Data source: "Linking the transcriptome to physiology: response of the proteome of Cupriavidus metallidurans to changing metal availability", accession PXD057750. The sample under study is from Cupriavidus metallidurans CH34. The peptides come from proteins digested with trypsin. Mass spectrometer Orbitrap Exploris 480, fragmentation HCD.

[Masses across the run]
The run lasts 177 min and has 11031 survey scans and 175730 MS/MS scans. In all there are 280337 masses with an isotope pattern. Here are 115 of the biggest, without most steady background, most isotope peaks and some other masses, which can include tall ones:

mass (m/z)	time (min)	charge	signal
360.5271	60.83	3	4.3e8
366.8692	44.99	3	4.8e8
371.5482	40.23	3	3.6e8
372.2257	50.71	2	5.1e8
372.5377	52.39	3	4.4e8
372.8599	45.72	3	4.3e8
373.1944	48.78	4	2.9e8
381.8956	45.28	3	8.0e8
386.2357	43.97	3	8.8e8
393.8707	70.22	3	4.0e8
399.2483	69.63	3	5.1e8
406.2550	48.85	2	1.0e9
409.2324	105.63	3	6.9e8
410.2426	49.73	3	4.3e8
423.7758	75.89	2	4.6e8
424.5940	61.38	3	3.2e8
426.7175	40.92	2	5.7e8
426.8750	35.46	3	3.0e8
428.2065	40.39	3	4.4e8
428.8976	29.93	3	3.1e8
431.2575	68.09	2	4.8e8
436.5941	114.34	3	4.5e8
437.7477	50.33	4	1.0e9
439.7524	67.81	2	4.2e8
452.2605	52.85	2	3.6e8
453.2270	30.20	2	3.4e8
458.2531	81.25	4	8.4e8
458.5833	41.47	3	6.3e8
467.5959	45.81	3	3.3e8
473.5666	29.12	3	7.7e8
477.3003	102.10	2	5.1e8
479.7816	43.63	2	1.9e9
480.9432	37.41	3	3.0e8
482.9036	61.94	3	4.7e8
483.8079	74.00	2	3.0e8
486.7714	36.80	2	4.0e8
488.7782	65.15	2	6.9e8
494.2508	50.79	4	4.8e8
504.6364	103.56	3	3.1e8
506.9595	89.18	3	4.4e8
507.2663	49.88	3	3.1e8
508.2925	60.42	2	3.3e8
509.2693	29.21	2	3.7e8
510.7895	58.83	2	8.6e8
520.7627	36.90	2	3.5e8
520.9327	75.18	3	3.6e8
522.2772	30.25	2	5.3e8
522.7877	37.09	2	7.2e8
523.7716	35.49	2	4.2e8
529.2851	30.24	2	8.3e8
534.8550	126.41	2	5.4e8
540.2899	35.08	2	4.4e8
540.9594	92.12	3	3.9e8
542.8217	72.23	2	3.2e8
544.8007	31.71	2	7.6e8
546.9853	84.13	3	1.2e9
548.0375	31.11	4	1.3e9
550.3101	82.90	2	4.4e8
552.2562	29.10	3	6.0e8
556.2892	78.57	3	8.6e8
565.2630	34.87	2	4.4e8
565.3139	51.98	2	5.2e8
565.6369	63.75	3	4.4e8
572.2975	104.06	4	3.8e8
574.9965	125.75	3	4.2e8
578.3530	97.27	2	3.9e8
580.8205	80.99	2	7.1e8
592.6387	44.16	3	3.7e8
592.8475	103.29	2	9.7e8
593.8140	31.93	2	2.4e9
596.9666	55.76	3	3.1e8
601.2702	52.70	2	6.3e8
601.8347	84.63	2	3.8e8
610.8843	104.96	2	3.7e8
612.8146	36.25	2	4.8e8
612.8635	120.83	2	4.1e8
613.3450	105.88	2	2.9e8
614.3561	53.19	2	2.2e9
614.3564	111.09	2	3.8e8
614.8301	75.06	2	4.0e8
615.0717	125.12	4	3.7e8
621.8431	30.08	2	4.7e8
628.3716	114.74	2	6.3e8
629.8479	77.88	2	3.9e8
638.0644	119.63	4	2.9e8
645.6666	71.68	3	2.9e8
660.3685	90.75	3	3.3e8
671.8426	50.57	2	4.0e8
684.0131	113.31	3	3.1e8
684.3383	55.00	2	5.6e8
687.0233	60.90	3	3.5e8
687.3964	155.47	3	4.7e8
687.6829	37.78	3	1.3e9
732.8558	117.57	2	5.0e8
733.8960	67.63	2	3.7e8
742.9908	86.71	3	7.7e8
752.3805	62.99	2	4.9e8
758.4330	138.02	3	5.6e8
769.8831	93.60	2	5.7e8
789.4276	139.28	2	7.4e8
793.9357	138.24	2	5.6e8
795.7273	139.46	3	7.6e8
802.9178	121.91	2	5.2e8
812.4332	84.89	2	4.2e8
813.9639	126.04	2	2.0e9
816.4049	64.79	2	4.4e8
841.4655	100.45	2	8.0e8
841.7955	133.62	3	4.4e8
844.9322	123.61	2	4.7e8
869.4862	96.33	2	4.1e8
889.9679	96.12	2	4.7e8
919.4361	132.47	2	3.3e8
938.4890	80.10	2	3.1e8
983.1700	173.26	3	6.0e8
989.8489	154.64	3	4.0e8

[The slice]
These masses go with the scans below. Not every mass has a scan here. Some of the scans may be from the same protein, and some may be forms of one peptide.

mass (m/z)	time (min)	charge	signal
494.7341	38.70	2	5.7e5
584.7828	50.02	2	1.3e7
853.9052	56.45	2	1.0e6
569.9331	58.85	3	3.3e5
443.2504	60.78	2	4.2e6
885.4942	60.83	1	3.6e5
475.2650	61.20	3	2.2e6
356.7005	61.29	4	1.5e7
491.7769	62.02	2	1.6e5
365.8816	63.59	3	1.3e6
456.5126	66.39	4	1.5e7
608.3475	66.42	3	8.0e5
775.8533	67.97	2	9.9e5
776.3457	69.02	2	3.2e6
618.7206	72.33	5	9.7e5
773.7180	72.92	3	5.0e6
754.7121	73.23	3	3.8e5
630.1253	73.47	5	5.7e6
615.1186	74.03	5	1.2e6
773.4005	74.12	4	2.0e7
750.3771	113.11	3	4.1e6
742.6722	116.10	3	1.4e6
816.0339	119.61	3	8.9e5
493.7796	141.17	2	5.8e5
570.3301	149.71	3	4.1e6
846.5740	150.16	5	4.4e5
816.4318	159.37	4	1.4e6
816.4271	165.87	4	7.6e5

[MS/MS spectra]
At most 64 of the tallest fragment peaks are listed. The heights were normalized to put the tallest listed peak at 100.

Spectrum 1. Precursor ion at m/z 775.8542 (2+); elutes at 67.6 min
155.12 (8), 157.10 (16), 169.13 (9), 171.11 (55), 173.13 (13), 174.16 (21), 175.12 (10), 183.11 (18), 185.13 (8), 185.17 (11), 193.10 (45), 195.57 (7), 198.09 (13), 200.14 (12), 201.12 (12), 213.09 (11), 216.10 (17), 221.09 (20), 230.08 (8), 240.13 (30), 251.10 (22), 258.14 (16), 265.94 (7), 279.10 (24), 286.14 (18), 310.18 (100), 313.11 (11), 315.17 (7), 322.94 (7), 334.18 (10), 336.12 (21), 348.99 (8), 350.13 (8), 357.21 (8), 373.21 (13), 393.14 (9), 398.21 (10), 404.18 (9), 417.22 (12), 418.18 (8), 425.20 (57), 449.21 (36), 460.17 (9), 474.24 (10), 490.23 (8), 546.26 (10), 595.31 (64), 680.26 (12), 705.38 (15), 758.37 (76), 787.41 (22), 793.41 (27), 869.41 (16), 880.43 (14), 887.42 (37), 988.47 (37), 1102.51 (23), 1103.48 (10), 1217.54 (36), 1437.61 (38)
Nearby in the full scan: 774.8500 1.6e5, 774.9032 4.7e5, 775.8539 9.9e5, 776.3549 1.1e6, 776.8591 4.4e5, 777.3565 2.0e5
Peak identities: 310.18 [y2 +YK], 425.20 [y3 +D], 595.31 [y5 +GI], 758.37 [y6 +Y], 887.42 [y7 +E], 988.47 [y8 +T], 1102.51 [y9 +N], 1217.54 [y10 +D], 1437.61 [y12 +GY], 171.11 [b2 +IG], 334.18 [b3 +Y], 449.21 [b4 +D], 869.41 [y7-H2O], 193.10 [internal GY-CO], 198.09 [internal NT-H2O], 216.10 [internal NT], 221.09 [internal GY], 230.08 [internal DN], 251.10 [internal YD-CO], 279.10 [internal YD], 286.14 [internal GID], 336.12 [internal GYD], 350.13 [internal EYG], 393.14 [internal YDN], 460.17 [internal DNTE]
Possible sequences: {"IGYDNTEYGIDYK": "99%"}

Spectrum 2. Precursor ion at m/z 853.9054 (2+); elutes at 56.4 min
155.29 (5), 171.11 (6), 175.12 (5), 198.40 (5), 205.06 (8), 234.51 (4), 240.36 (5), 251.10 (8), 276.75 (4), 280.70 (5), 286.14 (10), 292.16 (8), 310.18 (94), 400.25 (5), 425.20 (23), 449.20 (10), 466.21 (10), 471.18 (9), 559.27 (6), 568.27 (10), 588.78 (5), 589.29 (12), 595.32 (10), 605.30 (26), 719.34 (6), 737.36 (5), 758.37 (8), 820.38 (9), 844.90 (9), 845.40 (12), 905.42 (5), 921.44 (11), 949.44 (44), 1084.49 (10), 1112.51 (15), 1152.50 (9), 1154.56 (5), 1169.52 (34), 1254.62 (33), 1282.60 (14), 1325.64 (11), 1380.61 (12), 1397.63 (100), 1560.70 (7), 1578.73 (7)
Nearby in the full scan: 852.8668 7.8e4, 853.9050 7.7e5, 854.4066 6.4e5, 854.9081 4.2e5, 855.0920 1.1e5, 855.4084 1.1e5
Compared with scan 1, the neutral mass is about 156.10 Da heavier. Recurring here: scan 1's y2, y3, y5 and y6. Shifted by that mass: that scan's b4 to 605.30 (b5 here).
Peak identities: 310.18 [y2 +YK], 425.20 [y3 +D], 595.32 [y5 +GI], 758.37 [y6 +Y], 1380.61 [y11], 605.30 [b5], 719.34 [b6 +N], 949.44 [b8 +TE], 1112.51 [b9 +Y], 1169.52 [b10 +G], 1282.60 [b11 +I], 1397.63 [b12 +D], 1560.70 [b13 +Y], 1084.49 [y9-H2O], 466.21 [b8-H2O(2+)], 1152.50 [b10-NH3], 921.44 [a8], 1254.62 [a11], 844.90 [precursor-H2O(2+)], 845.40 [precursor-NH3(2+)], 171.11 [internal IG], 286.14 [internal GID], 449.20 [internal IGYD]
Possible sequences: {"RIGYDNTEYGIDYK": "99%"}

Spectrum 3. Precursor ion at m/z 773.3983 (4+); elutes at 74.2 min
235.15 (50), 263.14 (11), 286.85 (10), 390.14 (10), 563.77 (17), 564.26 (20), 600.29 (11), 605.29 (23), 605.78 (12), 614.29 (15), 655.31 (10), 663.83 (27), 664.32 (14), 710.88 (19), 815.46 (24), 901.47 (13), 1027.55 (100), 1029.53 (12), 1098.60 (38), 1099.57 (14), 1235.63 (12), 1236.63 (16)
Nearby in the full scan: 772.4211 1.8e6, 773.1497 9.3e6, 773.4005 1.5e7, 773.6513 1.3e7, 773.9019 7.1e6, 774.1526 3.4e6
Peak identities: 815.46 [y7], 1027.55 [y9 +PD], 1098.60 [y10 +A], 1235.63 [y11 +H], 263.14 [b2 +YV], 563.77 [b10(2+)], 614.29 [b11(2+) +T], 663.83 [b12(2+) +V], 605.29 [b11-H2O(2+)], 605.78 [b11-NH3(2+)], 655.31 [b12-NH3(2+)], 235.15 [a2], 1236.63 [y11 iso1]
Possible sequences: {"YVDGRPHSVDTVVLSTQHAPDISQAQIR with an M+1 precursor": "85%"}

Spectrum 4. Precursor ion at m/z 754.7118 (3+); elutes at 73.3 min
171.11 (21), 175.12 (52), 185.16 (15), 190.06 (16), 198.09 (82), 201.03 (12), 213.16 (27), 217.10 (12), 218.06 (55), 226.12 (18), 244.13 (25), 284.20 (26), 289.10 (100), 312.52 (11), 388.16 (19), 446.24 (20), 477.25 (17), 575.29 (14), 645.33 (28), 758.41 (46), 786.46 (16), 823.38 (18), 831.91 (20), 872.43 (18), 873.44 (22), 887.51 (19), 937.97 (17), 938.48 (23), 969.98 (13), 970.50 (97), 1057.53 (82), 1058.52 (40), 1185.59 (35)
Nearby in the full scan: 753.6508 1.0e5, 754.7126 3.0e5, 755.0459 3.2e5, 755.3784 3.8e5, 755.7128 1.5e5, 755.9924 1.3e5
Peak identities: 175.12 [y1 +R], 446.24 [y4 +GVD], 645.33 [y6 +AQ], 758.41 [y7 +I], 873.44 [y8 +D], 970.50 [y9 +P], 1057.53 [y10 +S], 1185.59 [y11 +Q], 831.91 [y15(2+)], 218.06 [b2 +GC[Carbamidomethyl]], 289.10 [b3 +A], 388.16 [b4 +V], 872.43 [y16-H2O(2+)], 190.06 [a2], 171.11 [internal AV], 185.16 [internal VL-CO], 213.16 [internal VL], 244.13 [internal DK], 284.20 [internal AVL]
Possible sequences: {"GC[Carbamidomethyl]AVLVAYDKQSPDIAQGVDR": "99%"}

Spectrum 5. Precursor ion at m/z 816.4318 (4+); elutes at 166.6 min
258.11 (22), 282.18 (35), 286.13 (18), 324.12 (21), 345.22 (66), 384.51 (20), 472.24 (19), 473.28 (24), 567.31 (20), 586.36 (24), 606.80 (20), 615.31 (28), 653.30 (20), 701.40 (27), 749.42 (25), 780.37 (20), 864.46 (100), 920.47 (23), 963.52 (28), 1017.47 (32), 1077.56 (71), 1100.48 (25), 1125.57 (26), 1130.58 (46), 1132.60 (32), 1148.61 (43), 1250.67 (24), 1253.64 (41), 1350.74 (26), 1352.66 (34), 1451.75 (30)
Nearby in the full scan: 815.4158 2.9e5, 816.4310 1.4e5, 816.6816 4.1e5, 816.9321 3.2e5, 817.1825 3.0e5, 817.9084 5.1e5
Peak identities: 345.22 [y3 +VAR], 473.28 [y4 +Q], 586.36 [y5 +I], 749.42 [y6 +Y], 864.46 [y7 +D], 963.52 [y8 +V], 1077.56 [y9 +N], 1148.61 [y10 +A], 1451.75 [y13 +TTT], 472.24 [b5], 1017.47 [b10], 1130.58 [y10-H2O], 1250.67 [y24-H2O(2+)], 567.31 [b6-H2O], 258.11 [internal AGE]
Possible sequences: {"VAAETLC[Carbamidomethyl]NTGLVVLAGEITTTANVDYIQVAR": "90%"}

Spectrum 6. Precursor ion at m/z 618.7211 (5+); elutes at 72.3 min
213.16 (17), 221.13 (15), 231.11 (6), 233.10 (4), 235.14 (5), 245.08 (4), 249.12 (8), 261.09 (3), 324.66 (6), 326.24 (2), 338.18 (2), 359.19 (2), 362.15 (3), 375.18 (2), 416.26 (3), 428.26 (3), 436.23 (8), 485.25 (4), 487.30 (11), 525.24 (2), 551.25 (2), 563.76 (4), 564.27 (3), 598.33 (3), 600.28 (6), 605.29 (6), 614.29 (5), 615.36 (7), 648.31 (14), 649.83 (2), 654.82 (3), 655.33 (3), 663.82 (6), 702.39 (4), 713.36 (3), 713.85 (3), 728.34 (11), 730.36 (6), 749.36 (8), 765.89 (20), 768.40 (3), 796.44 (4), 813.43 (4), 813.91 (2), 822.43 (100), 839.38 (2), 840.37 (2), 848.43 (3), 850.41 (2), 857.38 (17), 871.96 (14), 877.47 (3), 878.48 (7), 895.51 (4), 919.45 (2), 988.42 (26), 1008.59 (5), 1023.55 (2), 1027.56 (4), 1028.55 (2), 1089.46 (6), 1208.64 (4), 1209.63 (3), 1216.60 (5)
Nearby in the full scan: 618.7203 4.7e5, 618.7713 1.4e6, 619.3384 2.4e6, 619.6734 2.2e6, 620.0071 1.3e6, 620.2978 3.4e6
Peak identities: 416.26 [y3 +QIR], 487.30 [y4 +A], 615.36 [y5 +Q], 702.39 [y6 +S], 1027.56 [y9 +PDI], 563.76 [b10(2+)], 614.29 [b11(2+) +T], 663.82 [b12(2+) +V], 713.36 [b13(2+) +V], 813.43 [b15(2+) +LS], 598.33 [y5-NH3], 605.29 [b11-H2O(2+)], 654.82 [b12-H2O(2+)], 919.45 [b17-NH3(2+)], 235.14 [a2]
Possible sequences: {"YVDGRPHSVDTVVLSTQHAPDISQAQIR": "90%"}
Further peaks fit a co-eluting peptide: FTMEQDFYR, 2+, precursor 618.77. Ions: 249.12 [b2], 338.18 [y2], 485.25 [y3], 600.28 [y4], 728.34 [y5], 857.38 [y6], 988.42 [y7], 1089.46 [y8]

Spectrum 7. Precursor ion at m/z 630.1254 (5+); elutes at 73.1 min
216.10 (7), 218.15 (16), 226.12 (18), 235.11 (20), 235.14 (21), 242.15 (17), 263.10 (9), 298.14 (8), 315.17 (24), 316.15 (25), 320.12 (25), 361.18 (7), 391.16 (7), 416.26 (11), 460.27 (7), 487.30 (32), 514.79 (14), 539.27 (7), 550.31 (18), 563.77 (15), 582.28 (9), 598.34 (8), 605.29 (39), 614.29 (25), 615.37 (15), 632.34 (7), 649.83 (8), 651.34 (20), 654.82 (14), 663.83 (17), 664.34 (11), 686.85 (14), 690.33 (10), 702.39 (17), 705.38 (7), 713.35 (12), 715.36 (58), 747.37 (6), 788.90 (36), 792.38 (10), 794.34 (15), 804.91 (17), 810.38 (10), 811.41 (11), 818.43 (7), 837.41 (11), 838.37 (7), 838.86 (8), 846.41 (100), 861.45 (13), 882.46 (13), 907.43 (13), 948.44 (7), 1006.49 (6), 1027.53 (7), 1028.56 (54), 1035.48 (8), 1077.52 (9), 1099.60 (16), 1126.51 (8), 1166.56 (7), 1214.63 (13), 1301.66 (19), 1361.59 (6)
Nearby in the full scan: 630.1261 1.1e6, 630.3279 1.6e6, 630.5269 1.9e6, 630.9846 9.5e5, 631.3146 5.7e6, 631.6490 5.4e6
Peak identities: 416.26 [y3 +QIR], 487.30 [y4 +A], 702.39 [y6 +SQ], 1027.53 [y9 +PDI], 804.91 [y14(2+)], 861.45 [y15(2+) +L], 1126.51 [b10], 563.77 [b10(2+)], 614.29 [b11(2+) +T], 663.83 [b12(2+) +V], 713.35 [b13(2+) +V], 1166.56 [b21(2+)], 598.34 [y5-NH3], 605.29 [b11-H2O(2+)], 654.82 [b12-H2O(2+)], 235.14 [a2], 298.14 [internal VDT-H2O], 316.15 [internal VDT]
Possible sequences: {"YVDGRPHSVDTVVLSTQH[Carbamidomethyl]APDISQAQIR": "35%"}

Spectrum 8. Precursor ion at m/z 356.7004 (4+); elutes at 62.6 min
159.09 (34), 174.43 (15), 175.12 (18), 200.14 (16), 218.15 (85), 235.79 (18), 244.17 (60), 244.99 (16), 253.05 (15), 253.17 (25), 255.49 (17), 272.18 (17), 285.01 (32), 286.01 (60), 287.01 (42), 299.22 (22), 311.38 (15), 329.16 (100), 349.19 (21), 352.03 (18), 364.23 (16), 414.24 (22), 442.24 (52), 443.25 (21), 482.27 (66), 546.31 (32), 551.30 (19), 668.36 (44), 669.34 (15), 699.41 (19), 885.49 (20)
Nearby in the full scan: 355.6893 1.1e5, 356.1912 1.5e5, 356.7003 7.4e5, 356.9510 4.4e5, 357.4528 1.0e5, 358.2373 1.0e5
Peak identities: 218.15 [y2 +AK], 699.41 [y6], 885.49 [y7 +W], 443.25 [y7(2+)], 329.16 [b3 +DGR], 442.24 [b4 +L], 546.31 [b9(2+)], 200.14 [y2-H2O], 482.27 [internal LRPD], 159.09 [immonium W]
Possible sequences: {"DGRLPWLRPDAK": "99%"}

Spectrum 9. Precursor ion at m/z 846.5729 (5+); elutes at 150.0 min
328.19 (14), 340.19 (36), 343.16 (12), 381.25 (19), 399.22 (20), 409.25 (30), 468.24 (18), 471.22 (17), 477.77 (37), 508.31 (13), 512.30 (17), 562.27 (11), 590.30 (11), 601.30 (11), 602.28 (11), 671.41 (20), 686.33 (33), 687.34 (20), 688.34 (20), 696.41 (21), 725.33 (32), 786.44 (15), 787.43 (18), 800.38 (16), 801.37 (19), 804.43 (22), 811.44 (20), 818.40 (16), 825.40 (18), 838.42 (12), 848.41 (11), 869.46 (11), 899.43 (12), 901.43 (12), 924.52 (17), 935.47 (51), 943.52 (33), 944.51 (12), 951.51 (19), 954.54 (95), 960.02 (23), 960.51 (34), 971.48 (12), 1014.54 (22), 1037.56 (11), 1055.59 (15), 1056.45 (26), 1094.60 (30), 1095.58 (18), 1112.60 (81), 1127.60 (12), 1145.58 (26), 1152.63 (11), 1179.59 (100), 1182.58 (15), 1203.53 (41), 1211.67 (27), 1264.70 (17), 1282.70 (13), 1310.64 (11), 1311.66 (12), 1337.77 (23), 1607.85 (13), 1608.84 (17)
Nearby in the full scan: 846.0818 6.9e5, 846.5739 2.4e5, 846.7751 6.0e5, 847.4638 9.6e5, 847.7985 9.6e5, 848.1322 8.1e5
Peak identities: 562.27 [y4], 725.33 [y5 +Y], 838.42 [y6 +I], 935.47 [y7 +P], 468.24 [y7(2+)], 1179.59 [y9 +PF], 590.30 [y9(2+)], 1310.64 [y10 +M], 825.40 [y13(2+) +PEL], 1311.66 [y10 iso1]
Possible sequences: {"ASDDYLNQGAGDQGLMFGYAC[Carbamidomethyl]DETPELMPFPIYYSHR": "60%"}
Further peaks fit a co-eluting peptide: VVEALTAQGFEIAVGTPADLGNLVR, 3+, precursor 847.46. Ions: 399.22 [b4], 512.30 [b5], 786.44 [y7], 954.54 [y9], 1055.59 [y10], 1112.60 [y11], 1145.58 [b11], 1211.67 [y12], 1282.70 [y13]

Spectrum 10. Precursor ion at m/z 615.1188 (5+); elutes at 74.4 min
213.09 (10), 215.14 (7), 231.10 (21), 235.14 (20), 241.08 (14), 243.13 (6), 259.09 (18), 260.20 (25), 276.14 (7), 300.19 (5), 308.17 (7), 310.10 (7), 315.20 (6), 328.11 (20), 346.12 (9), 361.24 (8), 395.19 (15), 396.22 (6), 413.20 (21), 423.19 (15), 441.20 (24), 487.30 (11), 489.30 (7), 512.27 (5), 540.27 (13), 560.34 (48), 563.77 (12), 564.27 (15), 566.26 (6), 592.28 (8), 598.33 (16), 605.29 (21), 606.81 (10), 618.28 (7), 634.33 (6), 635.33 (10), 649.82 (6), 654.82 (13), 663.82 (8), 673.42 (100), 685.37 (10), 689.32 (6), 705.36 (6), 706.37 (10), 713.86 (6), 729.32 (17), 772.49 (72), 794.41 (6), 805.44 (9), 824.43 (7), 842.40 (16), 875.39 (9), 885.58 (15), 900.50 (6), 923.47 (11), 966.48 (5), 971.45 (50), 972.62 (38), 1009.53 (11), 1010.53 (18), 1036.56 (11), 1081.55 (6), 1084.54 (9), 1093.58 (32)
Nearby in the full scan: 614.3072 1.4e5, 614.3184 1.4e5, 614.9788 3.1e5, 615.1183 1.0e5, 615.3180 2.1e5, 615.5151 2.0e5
Peak identities: none
Possible sequences: unknown

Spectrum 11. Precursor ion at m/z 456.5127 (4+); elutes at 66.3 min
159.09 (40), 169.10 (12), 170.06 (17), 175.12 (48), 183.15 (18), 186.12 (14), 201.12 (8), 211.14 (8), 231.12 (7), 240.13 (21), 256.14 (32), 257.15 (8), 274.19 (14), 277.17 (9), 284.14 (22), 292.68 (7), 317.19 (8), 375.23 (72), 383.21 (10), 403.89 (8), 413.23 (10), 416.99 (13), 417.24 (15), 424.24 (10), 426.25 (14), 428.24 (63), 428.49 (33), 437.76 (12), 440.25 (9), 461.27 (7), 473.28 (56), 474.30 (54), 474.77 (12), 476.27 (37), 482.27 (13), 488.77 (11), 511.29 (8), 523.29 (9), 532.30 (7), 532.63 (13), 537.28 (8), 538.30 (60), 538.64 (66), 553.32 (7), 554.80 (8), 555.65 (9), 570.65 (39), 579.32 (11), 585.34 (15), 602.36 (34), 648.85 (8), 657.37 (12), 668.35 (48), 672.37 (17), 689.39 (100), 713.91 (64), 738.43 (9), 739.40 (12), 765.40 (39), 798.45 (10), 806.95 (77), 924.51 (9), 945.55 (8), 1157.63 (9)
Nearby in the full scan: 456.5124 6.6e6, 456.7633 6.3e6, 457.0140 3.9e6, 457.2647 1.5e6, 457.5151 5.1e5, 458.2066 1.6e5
Peak identities: 175.12 [y1 +R], 274.19 [y2 +V], 375.23 [y3 +T], 474.30 [y4 +V], 602.36 [y5 +Q], 689.39 [y6 +S], 437.76 [y7(2+) +K[Carbamidomethyl]], 945.55 [y8 +A], 473.28 [y8(2+)], 1157.63 [y10 +PD], 579.32 [y10(2+)], 657.37 [y11(2+) +R], 713.91 [y12(2+) +L], 476.27 [y12(3+)], 806.95 [y13(2+) +W], 538.30 [y13(3+)], 570.65 [y14(3+) +P], 428.24 [y14(4+)], 211.14 [b2 +LP], 585.34 [y5-NH3], 292.68 [y5-H2O(2+)], 672.37 [y6-NH3], 648.85 [y11-NH3(2+)], 183.15 [a2], 201.12 [internal VT], 256.14 [internal PW-CO], 284.14 [internal PW], 482.27 [internal LRPD], 553.32 [internal PWLR], 765.40 [internal PWLRPD], 159.09 [immonium W], 428.49 [y14(4+) iso1], 538.64 [y13(3+) iso1]
Possible sequences: {"LPWLRPDAK[Carbamidomethyl]SQVTVR": "90%"}

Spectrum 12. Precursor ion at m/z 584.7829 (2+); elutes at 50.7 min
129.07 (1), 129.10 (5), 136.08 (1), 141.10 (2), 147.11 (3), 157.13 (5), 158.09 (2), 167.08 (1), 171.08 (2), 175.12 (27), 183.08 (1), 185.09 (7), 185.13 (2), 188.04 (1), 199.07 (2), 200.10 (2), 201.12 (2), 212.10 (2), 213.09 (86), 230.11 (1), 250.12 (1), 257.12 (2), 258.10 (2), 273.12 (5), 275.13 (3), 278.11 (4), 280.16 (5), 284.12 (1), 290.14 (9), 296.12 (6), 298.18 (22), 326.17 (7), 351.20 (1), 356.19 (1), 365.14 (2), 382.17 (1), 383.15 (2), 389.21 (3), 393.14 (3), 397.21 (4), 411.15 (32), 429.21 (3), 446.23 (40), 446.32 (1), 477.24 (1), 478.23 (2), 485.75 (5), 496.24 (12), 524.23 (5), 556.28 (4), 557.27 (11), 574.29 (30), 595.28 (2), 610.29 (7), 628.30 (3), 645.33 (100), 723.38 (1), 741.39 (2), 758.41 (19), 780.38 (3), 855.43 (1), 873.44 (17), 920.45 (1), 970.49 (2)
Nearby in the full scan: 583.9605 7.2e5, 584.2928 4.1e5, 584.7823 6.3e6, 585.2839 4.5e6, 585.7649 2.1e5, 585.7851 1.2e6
Relative to scan 4, this peptide measures about 1093.56 Da lighter. Recurring here: that scan's y1, y4, y6, y7, y8 and y9.
Peak identities: 175.12 [y1 +R], 290.14 [y2 +D], 389.21 [y3 +V], 446.23 [y4 +G], 574.29 [y5 +Q], 645.33 [y6 +A], 758.41 [y7 +I], 873.44 [y8 +D], 970.49 [y9 +P], 485.75 [y9(2+)], 199.07 [b2 +[Gln->pyro-Glu]-QS], 296.12 [b3 +P], 411.15 [b4 +D], 524.23 [b5 +I], 595.28 [b6 +A], 158.09 [y1-NH3], 273.12 [y2-NH3], 429.21 [y4-NH3], 556.28 [y5-H2O], 557.27 [y5-NH3], 628.30 [y6-NH3], 741.39 [y7-NH3], 855.43 [y8-H2O], 477.24 [y9-NH3(2+)], 278.11 [b3-H2O], 393.14 [b4-H2O], 171.08 [a2], 383.15 [a4], 496.24 [a5], 157.13 [internal IA-CO], 167.08 [internal SP-H2O], 185.09 [internal SP], 185.13 [internal IA], 200.10 [internal AQ], 213.09 [internal PD], 257.12 [internal AQG], 326.17 [internal PDI], 356.19 [internal AQGV], 397.21 [internal PDIA]
Possible sequences: {"[Gln->pyro-Glu]-QSPDIAQGVDR": "99%"}

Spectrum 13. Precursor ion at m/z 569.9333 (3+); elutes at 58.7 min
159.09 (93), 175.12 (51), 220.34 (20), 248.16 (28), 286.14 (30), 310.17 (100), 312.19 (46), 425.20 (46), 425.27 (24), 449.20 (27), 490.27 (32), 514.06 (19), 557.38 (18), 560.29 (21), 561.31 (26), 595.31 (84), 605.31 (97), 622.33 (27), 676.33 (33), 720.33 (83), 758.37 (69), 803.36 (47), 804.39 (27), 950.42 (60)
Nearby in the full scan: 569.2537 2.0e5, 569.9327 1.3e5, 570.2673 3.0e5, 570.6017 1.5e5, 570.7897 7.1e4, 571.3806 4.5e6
Compared with scan 2, the neutral mass is about 0.98 Da heavier. Shared peaks include scan 2's b5, y2, y3, y5 and y6. Moved by the same mass: scan 2's b6 to 720.33, b8 to 950.42.
Peak identities: 310.17 [y2 +YK], 425.20 [y3 +D], 595.31 [y5 +GI], 758.37 [y6 +Y], 490.27 [b4], 605.31 [b5 +D], 720.33 [b6 +N[Deamidated]], 950.42 [b8 +TE], 803.36 [b7-H2O], 286.14 [internal GID], 449.20 [internal IGYD]
Possible sequences: {"RIGYDN[Deamidated]TEYGIDYK": "85%"}

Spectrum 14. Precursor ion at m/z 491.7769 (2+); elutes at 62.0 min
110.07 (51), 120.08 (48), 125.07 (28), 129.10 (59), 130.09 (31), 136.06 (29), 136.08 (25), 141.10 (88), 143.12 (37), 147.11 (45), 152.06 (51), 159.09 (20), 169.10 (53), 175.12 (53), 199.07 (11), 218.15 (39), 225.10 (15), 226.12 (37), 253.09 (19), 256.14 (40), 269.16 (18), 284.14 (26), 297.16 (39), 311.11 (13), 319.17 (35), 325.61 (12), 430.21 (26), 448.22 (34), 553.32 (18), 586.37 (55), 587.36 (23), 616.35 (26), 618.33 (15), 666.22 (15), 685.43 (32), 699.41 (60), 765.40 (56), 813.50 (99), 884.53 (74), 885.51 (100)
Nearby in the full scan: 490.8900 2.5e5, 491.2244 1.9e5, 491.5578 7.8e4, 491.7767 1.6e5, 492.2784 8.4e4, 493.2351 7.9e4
Peak identities: 147.11 [y1 +K], 218.15 [y2 +A], 699.41 [y6], 284.14 [b2 +PW], 553.32 [b4 +LR], 765.40 [b6 +PD], 129.10 [y1-H2O], 130.09 [y1-NH3], 256.14 [a2], 159.09 [immonium W]
Possible sequences: {"PWLRPDAK": "99%"}

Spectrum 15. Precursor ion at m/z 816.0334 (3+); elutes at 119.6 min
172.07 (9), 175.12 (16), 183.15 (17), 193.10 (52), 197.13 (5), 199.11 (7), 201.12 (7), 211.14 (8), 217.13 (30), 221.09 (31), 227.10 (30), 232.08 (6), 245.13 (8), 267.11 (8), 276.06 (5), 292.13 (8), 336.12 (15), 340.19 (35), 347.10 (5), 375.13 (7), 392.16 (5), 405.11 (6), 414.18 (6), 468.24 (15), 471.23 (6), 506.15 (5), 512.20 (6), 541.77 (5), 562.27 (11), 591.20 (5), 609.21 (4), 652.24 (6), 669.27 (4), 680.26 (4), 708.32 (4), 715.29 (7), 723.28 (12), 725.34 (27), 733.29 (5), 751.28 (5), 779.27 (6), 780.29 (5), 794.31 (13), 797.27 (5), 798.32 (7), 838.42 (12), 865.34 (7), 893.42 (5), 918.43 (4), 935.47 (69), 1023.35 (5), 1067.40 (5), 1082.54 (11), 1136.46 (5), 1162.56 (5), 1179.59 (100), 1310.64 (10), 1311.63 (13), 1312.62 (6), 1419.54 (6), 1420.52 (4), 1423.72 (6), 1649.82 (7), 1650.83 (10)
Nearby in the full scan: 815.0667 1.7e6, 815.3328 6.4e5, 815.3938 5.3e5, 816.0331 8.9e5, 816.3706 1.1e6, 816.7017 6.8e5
Peak identities: 175.12 [y1 +R], 562.27 [y4 +YSH], 725.34 [y5 +Y], 838.42 [y6 +I], 935.47 [y7 +P], 468.24 [y7(2+)], 1082.54 [y8 +F], 541.77 [y8(2+)], 1179.59 [y9 +P], 1310.64 [y10 +M], 1423.72 [y11 +L], 1649.82 [y13 +PE], 221.09 [b2 +GY], 292.13 [b3 +A], 797.27 [b7], 1136.46 [b10 +PEL], 708.32 [y5-NH3], 1162.56 [y9-NH3], 779.27 [b7-H2O], 193.10 [a2], 183.15 [internal PI-CO], 199.11 [internal TP], 211.14 [internal PI], 217.13 [internal PF-CO], 227.10 [internal PE], 232.08 [internal AC[Carbamidomethyl]], 245.13 [internal PF], 276.06 [internal C[Carbamidomethyl]D], 340.19 [internal PEL], 405.11 [internal C[Carbamidomethyl]DE], 471.23 [internal PELM], 506.15 [internal C[Carbamidomethyl]DET], 1311.63 [y10 iso1], 1650.83 [y13 iso1]
Possible sequences: {"GYAC[Carbamidomethyl]DETPELMPFPIYYSHR": "99%"}

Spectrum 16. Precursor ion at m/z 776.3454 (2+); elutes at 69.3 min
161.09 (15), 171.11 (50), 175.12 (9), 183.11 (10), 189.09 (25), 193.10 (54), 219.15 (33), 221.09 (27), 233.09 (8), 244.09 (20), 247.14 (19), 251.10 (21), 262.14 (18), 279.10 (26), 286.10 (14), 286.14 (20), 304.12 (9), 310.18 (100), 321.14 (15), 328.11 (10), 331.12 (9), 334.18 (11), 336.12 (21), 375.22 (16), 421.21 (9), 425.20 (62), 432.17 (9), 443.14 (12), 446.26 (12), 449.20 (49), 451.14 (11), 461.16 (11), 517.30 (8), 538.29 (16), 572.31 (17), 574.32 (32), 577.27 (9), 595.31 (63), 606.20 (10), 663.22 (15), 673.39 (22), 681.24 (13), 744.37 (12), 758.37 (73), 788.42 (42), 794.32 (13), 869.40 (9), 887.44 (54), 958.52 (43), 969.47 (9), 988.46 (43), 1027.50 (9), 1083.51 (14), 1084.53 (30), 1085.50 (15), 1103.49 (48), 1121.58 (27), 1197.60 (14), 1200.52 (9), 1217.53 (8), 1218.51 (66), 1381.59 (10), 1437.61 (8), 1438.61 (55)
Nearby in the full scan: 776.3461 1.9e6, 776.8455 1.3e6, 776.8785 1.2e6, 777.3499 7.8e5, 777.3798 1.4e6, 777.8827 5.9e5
Compared with scan 1, this peptide measures about 0.98 Da heavier. Recurring here: scan 1's b2, b3, b4, y2, y3, y5, y6 and y8. Shifted by that mass: scan 1's y9 to 1103.49, y10 to 1218.51, y12 to 1438.61.
Peak identities: 310.18 [y2 +YK], 425.20 [y3 +D], 538.29 [y4 +I], 595.31 [y5 +G], 758.37 [y6 +Y], 988.46 [y8 +TE], 1103.49 [y9 +N[Deamidated]], 1218.51 [y10 +D], 1381.59 [y11 +Y], 1438.61 [y12 +G], 171.11 [b2 +IG], 334.18 [b3 +Y], 449.20 [b4 +D], 794.32 [b7 +N[Deamidated]TE], 869.40 [y7-H2O], 1085.50 [y9-H2O], 1200.52 [y10-H2O], 421.21 [a4], 193.10 [internal GY-CO], 221.09 [internal GY], 251.10 [internal YD-CO], 279.10 [internal YD], 286.14 [internal GID], 336.12 [internal GYD], 451.14 [internal GYDN[Deamidated]]
Possible sequences: {"IGYDN[Deamidated]TEYGIDYK": "99%"}

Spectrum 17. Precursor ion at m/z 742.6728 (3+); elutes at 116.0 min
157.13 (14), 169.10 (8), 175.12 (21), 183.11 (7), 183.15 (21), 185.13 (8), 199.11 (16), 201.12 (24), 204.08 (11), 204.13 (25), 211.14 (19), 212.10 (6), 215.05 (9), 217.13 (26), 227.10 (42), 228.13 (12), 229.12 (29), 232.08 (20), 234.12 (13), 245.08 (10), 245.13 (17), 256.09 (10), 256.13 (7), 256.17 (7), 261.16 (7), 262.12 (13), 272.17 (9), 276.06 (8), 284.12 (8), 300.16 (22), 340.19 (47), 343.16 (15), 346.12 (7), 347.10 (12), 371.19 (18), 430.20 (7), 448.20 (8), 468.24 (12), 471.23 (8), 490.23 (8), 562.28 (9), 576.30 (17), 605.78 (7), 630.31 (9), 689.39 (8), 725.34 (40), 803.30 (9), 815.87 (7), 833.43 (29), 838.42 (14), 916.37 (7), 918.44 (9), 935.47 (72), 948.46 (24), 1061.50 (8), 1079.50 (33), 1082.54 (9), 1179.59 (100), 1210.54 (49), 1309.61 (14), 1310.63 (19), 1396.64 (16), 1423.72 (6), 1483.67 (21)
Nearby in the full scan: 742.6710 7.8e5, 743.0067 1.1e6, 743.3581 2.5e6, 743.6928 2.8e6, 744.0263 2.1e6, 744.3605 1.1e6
Against scan 15, the neutral mass is about 220.08 Da lighter. The peaks in common include scan 15's y5, y6, y7, y7(2+), y8, y9, y10 and y11. Moved by the same mass: that scan's b10 to 916.37 (b8 here).
Peak identities: 175.12 [y1 +R], 562.28 [y4 +YSH], 725.34 [y5 +Y], 838.42 [y6 +I], 935.47 [y7 +P], 468.24 [y7(2+)], 1082.54 [y8 +F], 1179.59 [y9 +P], 1310.63 [y10 +M], 1423.72 [y11 +L], 232.08 [b2 +AC[Carbamidomethyl]], 347.10 [b3 +D], 916.37 [b8], 918.44 [y7-NH3], 1483.67 [b13-H2O], 204.08 [a2], 340.19 [internal PEL], 346.12 [internal DET], 471.23 [internal PELM]
Possible sequences: {"AC[Carbamidomethyl]DETPELMPFPIYYSHR": "99%"}

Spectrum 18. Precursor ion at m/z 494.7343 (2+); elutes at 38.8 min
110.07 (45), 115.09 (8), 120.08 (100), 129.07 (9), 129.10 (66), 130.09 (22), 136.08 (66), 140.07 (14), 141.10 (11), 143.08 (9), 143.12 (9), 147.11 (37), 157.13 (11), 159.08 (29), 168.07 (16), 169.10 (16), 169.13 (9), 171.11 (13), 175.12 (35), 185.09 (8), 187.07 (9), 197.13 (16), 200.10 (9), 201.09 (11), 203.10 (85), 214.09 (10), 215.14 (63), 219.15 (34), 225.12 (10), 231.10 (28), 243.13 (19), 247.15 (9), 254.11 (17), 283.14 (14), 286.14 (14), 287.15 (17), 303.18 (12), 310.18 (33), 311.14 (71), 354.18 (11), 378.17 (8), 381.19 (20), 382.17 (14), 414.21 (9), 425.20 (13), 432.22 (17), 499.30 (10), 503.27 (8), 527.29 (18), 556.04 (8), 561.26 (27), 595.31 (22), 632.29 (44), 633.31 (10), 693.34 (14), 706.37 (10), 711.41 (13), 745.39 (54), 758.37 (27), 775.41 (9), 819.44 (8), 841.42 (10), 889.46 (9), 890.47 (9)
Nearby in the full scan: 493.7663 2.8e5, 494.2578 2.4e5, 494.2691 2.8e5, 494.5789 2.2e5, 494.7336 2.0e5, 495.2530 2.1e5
Relative to scan 1, the neutral mass is about 562.24 Da lighter. Shared peaks include that scan's y2, y3, y5 and y6.
Peak identities: 147.11 [y1 +K], 310.18 [y2 +Y], 425.20 [y3 +D], 595.31 [y5 +GI], 758.37 [y6 +Y], 231.10 [b2 +TE], 129.10 [y1-H2O], 130.09 [y1-NH3], 203.10 [a2], 286.14 [internal GID], 136.08 [immonium Y]
Possible sequences: {"TEYGIDYK": "98%"}

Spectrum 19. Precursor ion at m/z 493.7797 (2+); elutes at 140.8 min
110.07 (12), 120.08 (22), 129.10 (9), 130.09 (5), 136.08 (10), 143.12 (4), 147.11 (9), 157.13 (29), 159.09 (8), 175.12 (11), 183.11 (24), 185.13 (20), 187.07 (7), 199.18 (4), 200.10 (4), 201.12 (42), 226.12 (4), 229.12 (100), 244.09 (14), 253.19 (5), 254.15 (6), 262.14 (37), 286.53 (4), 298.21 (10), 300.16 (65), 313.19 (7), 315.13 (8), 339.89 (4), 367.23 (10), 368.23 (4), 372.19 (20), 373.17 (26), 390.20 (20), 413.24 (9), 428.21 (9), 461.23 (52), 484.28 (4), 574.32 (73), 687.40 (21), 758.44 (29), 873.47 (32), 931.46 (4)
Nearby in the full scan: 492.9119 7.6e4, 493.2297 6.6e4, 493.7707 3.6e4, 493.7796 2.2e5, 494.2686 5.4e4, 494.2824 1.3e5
Peak identities: 147.11 [y1 +K], 262.14 [y2 +D], 390.20 [y3 +Q], 461.23 [y4 +A], 574.32 [y5 +L], 687.40 [y6 +I], 758.44 [y7 +A], 873.47 [y8 +D], 229.12 [b2 +LD], 300.16 [b3 +A], 413.24 [b4 +I], 129.10 [y1-H2O], 130.09 [y1-NH3], 372.19 [y3-H2O], 373.17 [y3-NH3], 201.12 [a2], 157.13 [internal AI-CO], 185.13 [internal AI], 187.07 [internal DA], 200.10 [internal AQ], 244.09 [internal QD], 298.21 [internal AIL], 313.19 [internal LAQ], 315.13 [internal AQD], 428.21 [internal LAQD]
Possible sequences: {"LDAILAQDK": "99%"}

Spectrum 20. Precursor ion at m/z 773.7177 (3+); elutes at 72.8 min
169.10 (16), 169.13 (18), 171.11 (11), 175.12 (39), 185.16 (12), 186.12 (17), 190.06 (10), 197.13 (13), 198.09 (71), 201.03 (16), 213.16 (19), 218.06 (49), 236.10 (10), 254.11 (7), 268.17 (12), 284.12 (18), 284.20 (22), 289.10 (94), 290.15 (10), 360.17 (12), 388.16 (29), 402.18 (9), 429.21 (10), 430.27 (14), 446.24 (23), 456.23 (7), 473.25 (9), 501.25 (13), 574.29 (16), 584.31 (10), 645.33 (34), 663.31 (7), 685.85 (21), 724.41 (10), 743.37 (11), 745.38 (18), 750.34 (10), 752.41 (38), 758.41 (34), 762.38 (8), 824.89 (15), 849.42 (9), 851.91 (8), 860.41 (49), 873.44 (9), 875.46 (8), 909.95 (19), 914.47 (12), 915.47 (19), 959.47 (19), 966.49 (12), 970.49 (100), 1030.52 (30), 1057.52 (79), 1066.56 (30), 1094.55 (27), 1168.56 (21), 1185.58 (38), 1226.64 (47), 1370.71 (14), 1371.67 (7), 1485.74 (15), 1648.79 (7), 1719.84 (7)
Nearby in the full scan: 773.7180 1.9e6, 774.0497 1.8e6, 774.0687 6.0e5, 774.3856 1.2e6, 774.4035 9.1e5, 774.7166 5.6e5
Relative to scan 4, this peptide measures about 57.02 Da heavier. The peaks in common include scan 4's y1, y4, y6, y7, y8, y9, y10 and y11. Moved by the same mass, divided by the ion's charge: that scan's y15(2+) to 860.41.
Peak identities: 175.12 [y1 +R], 290.15 [y2 +D], 446.24 [y4 +GV], 574.29 [y5 +Q], 645.33 [y6 +A], 758.41 [y7 +I], 873.44 [y8 +D], 970.49 [y9 +P], 1057.52 [y10 +S], 1185.58 [y11 +Q], 1370.71 [y12 +K[Carbamidomethyl]], 685.85 [y12(2+)], 1485.74 [y13 +D], 743.37 [y13(2+)], 1648.79 [y14 +Y], 824.89 [y14(2+)], 1719.84 [y15 +A], 860.41 [y15(2+)], 909.95 [y16(2+) +V], 966.49 [y17(2+) +L], 218.06 [b2 +GC[Carbamidomethyl]], 289.10 [b3 +A], 388.16 [b4 +V], 501.25 [b5 +L], 429.21 [y4-NH3], 1168.56 [y11-NH3], 851.91 [y15-NH3(2+)], 190.06 [a2], 360.17 [a4], 473.25 [a5], 171.11 [internal AV], 185.16 [internal VL-CO], 213.16 [internal VL], 284.20 [internal AVL]
Possible sequences: {"GC[Carbamidomethyl]AVLVAYDK[Carbamidomethyl]QSPDIAQGVDR": "90%"}

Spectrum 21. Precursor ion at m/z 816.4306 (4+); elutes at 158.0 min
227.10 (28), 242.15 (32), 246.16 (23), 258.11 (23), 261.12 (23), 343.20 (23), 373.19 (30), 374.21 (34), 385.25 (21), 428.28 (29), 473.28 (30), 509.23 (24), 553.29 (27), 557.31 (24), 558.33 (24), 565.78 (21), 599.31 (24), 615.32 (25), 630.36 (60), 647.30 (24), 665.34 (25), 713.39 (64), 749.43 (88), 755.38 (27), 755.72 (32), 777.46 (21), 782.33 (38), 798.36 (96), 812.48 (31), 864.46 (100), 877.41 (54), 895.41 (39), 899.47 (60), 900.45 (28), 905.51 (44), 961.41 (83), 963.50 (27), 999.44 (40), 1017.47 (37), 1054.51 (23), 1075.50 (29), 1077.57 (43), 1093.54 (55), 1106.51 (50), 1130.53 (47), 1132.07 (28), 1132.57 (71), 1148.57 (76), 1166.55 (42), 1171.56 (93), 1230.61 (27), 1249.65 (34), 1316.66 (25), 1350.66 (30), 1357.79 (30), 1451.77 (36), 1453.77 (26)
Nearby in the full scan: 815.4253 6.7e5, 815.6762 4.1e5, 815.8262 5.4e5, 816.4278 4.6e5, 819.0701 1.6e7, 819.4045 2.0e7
Same precursor as scan 5, but 9 min earlier. The peaks in common include that scan's b10, y4, y6, y7, y9 and y13.
Peak identities: 246.16 [y2 +AR], 473.28 [y4 +QV], 749.43 [y6 +YI], 864.46 [y7 +D], 1077.57 [y9 +NV], 1249.65 [y11 +TA], 1451.77 [y13 +TT], 242.15 [b3 +VAA], 1017.47 [b10], 999.44 [b10-H2O], 258.11 [internal AGE]
Possible sequences: {"VAAETLC[Carbamidomethyl]NTGLVVLAGEITTTANVDYIQVAR": "90%"}

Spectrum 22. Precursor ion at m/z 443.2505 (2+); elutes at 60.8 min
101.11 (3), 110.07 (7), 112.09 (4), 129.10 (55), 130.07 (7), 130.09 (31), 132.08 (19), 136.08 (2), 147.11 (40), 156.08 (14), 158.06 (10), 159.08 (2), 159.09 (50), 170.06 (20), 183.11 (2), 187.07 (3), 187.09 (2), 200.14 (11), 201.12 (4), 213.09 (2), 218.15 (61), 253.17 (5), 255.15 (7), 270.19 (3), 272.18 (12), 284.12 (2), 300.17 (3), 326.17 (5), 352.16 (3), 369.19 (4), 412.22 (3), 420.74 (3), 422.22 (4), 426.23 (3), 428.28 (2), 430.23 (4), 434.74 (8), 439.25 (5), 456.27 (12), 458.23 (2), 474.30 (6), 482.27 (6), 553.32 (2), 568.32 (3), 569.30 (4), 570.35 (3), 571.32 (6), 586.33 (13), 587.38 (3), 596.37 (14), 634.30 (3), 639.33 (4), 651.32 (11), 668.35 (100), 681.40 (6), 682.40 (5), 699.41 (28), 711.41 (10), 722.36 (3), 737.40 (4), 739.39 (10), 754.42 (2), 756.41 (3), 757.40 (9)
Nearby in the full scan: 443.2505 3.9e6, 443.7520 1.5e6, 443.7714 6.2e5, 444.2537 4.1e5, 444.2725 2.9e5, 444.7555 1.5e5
Against scan 14, this peptide measures about 97.05 Da lighter. Recurring here: scan 14's y1, y2 and y6. Shifted by that mass: scan 14's b4 to 456.27 (b3 here), b6 to 668.35 (b5 here).
Peak identities: 147.11 [y1 +K], 218.15 [y2 +A], 430.23 [y4 +PD], 586.33 [y5 +R], 699.41 [y6 +L], 300.17 [b2 +WL], 456.27 [b3 +R], 668.35 [b5 +PD], 739.39 [b6 +A], 129.10 [y1-H2O], 130.09 [y1-NH3], 200.14 [y2-H2O], 201.12 [y2-NH3], 412.22 [y4-H2O], 568.32 [y5-H2O], 569.30 [y5-NH3], 681.40 [y6-H2O], 439.25 [b3-NH3], 651.32 [b5-NH3], 326.17 [b5-NH3(2+)], 722.36 [b6-NH3], 272.18 [a2], 428.28 [a3], 434.74 [precursor-NH3(2+)], 213.09 [internal PD], 270.19 [internal LR], 284.12 [internal PDA], 369.19 [internal RPD], 482.27 [internal LRPD], 101.11 [immonium K], 112.09 [immonium R-NH3], 159.09 [immonium W]
Possible sequences: {"WLRPDAK": "99%"}

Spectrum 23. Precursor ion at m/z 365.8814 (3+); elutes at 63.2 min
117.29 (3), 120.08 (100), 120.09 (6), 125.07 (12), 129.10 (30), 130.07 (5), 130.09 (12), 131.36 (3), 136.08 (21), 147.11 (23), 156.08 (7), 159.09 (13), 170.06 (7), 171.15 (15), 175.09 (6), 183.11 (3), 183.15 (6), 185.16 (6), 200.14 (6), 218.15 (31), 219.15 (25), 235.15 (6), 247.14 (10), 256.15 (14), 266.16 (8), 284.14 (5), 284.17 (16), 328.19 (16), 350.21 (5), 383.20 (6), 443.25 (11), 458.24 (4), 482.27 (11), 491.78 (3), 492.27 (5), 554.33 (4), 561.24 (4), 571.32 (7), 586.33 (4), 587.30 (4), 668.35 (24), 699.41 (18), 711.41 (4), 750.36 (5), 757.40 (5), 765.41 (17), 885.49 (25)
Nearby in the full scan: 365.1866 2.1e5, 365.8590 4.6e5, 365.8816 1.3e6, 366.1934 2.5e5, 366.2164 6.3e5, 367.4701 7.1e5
Compared with scan 14, this peptide measures about 113.08 Da heavier. The peaks in common include that scan's y1, y2 and y6.
Peak identities: 147.11 [y1 +K], 218.15 [y2 +A], 586.33 [y5 +RPD], 699.41 [y6 +L], 350.21 [y6(2+)], 885.49 [y7 +W], 443.25 [y7(2+)], 491.78 [y8(2+) +P], 328.19 [y8(3+)], 129.10 [y1-H2O], 130.09 [y1-NH3], 200.14 [y2-H2O], 183.15 [a2], 482.27 [internal LRPD], 765.41 [internal PWLRPD], 159.09 [immonium W]
Possible sequences: {"LPWLRPDAK": "99%"}

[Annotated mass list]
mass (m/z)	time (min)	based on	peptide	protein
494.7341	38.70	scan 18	TEYGIDYK	metK
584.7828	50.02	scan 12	[Gln->pyro-Glu]-QSPDIAQGVDR	metK
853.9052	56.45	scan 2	RIGYDNTEYGIDYK	metK
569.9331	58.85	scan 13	RIGYDN[Deamidated]TEYGIDYK	metK
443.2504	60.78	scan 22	WLRPDAK	metK
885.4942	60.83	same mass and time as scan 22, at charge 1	WLRPDAK	metK
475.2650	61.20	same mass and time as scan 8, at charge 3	DGRLPWLRPDAK	metK
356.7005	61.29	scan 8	DGRLPWLRPDAK	metK
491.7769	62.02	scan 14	PWLRPDAK	metK
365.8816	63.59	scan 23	LPWLRPDAK	metK
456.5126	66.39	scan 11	LPWLRPDAK[Carbamidomethyl]SQVTVR	metK
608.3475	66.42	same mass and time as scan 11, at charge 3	LPWLRPDAK[Carbamidomethyl]SQVTVR	metK
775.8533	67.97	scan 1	IGYDNTEYGIDYK	metK
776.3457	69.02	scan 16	IGYDN[Deamidated]TEYGIDYK	metK
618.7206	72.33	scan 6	YVDGRPHSVDTVVLSTQHAPDISQAQIR	metK
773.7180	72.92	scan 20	GC[Carbamidomethyl]AVLVAYDK[Carbamidomethyl]QSPDIAQGVDR	metK
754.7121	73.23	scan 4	GC[Carbamidomethyl]AVLVAYDKQSPDIAQGVDR	metK
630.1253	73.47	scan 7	YVDGRPHSVDTVVLSTQH[Carbamidomethyl]APDISQAQIR (only a guess)	metK, if the peptide is right
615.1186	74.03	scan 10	unassigned	-
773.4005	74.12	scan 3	YVDGRPHSVDTVVLSTQHAPDISQAQIR with an M+1 precursor	metK
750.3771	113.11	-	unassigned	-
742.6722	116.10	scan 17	AC[Carbamidomethyl]DETPELMPFPIYYSHR	metK
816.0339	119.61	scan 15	GYAC[Carbamidomethyl]DETPELMPFPIYYSHR	metK
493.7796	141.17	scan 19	LDAILAQDK	metK
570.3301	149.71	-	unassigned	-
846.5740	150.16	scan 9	ASDDYLNQGAGDQGLMFGYAC[Carbamidomethyl]DETPELMPFPIYYSHR (uncertain)	metK, if the peptide is right
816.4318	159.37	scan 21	VAAETLC[Carbamidomethyl]NTGLVVLAGEITTTANVDYIQVAR	metK
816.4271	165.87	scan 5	VAAETLC[Carbamidomethyl]NTGLVVLAGEITTTANVDYIQVAR	metK

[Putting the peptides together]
- Scans 1, 2, 3, 4, 5, 6, 8, 11, 12, 13, 14, 15, 16, 17, 18, 19, 20, 21, 22 and 23: 15 peptides of S-adenosylmethionine synthase (metK, Q1LS34). These scans cover residues 29-37, 41-71, 76-110, 128-147 and 158-203 of its 387 residues. Scans 7 and 9 may belong here too.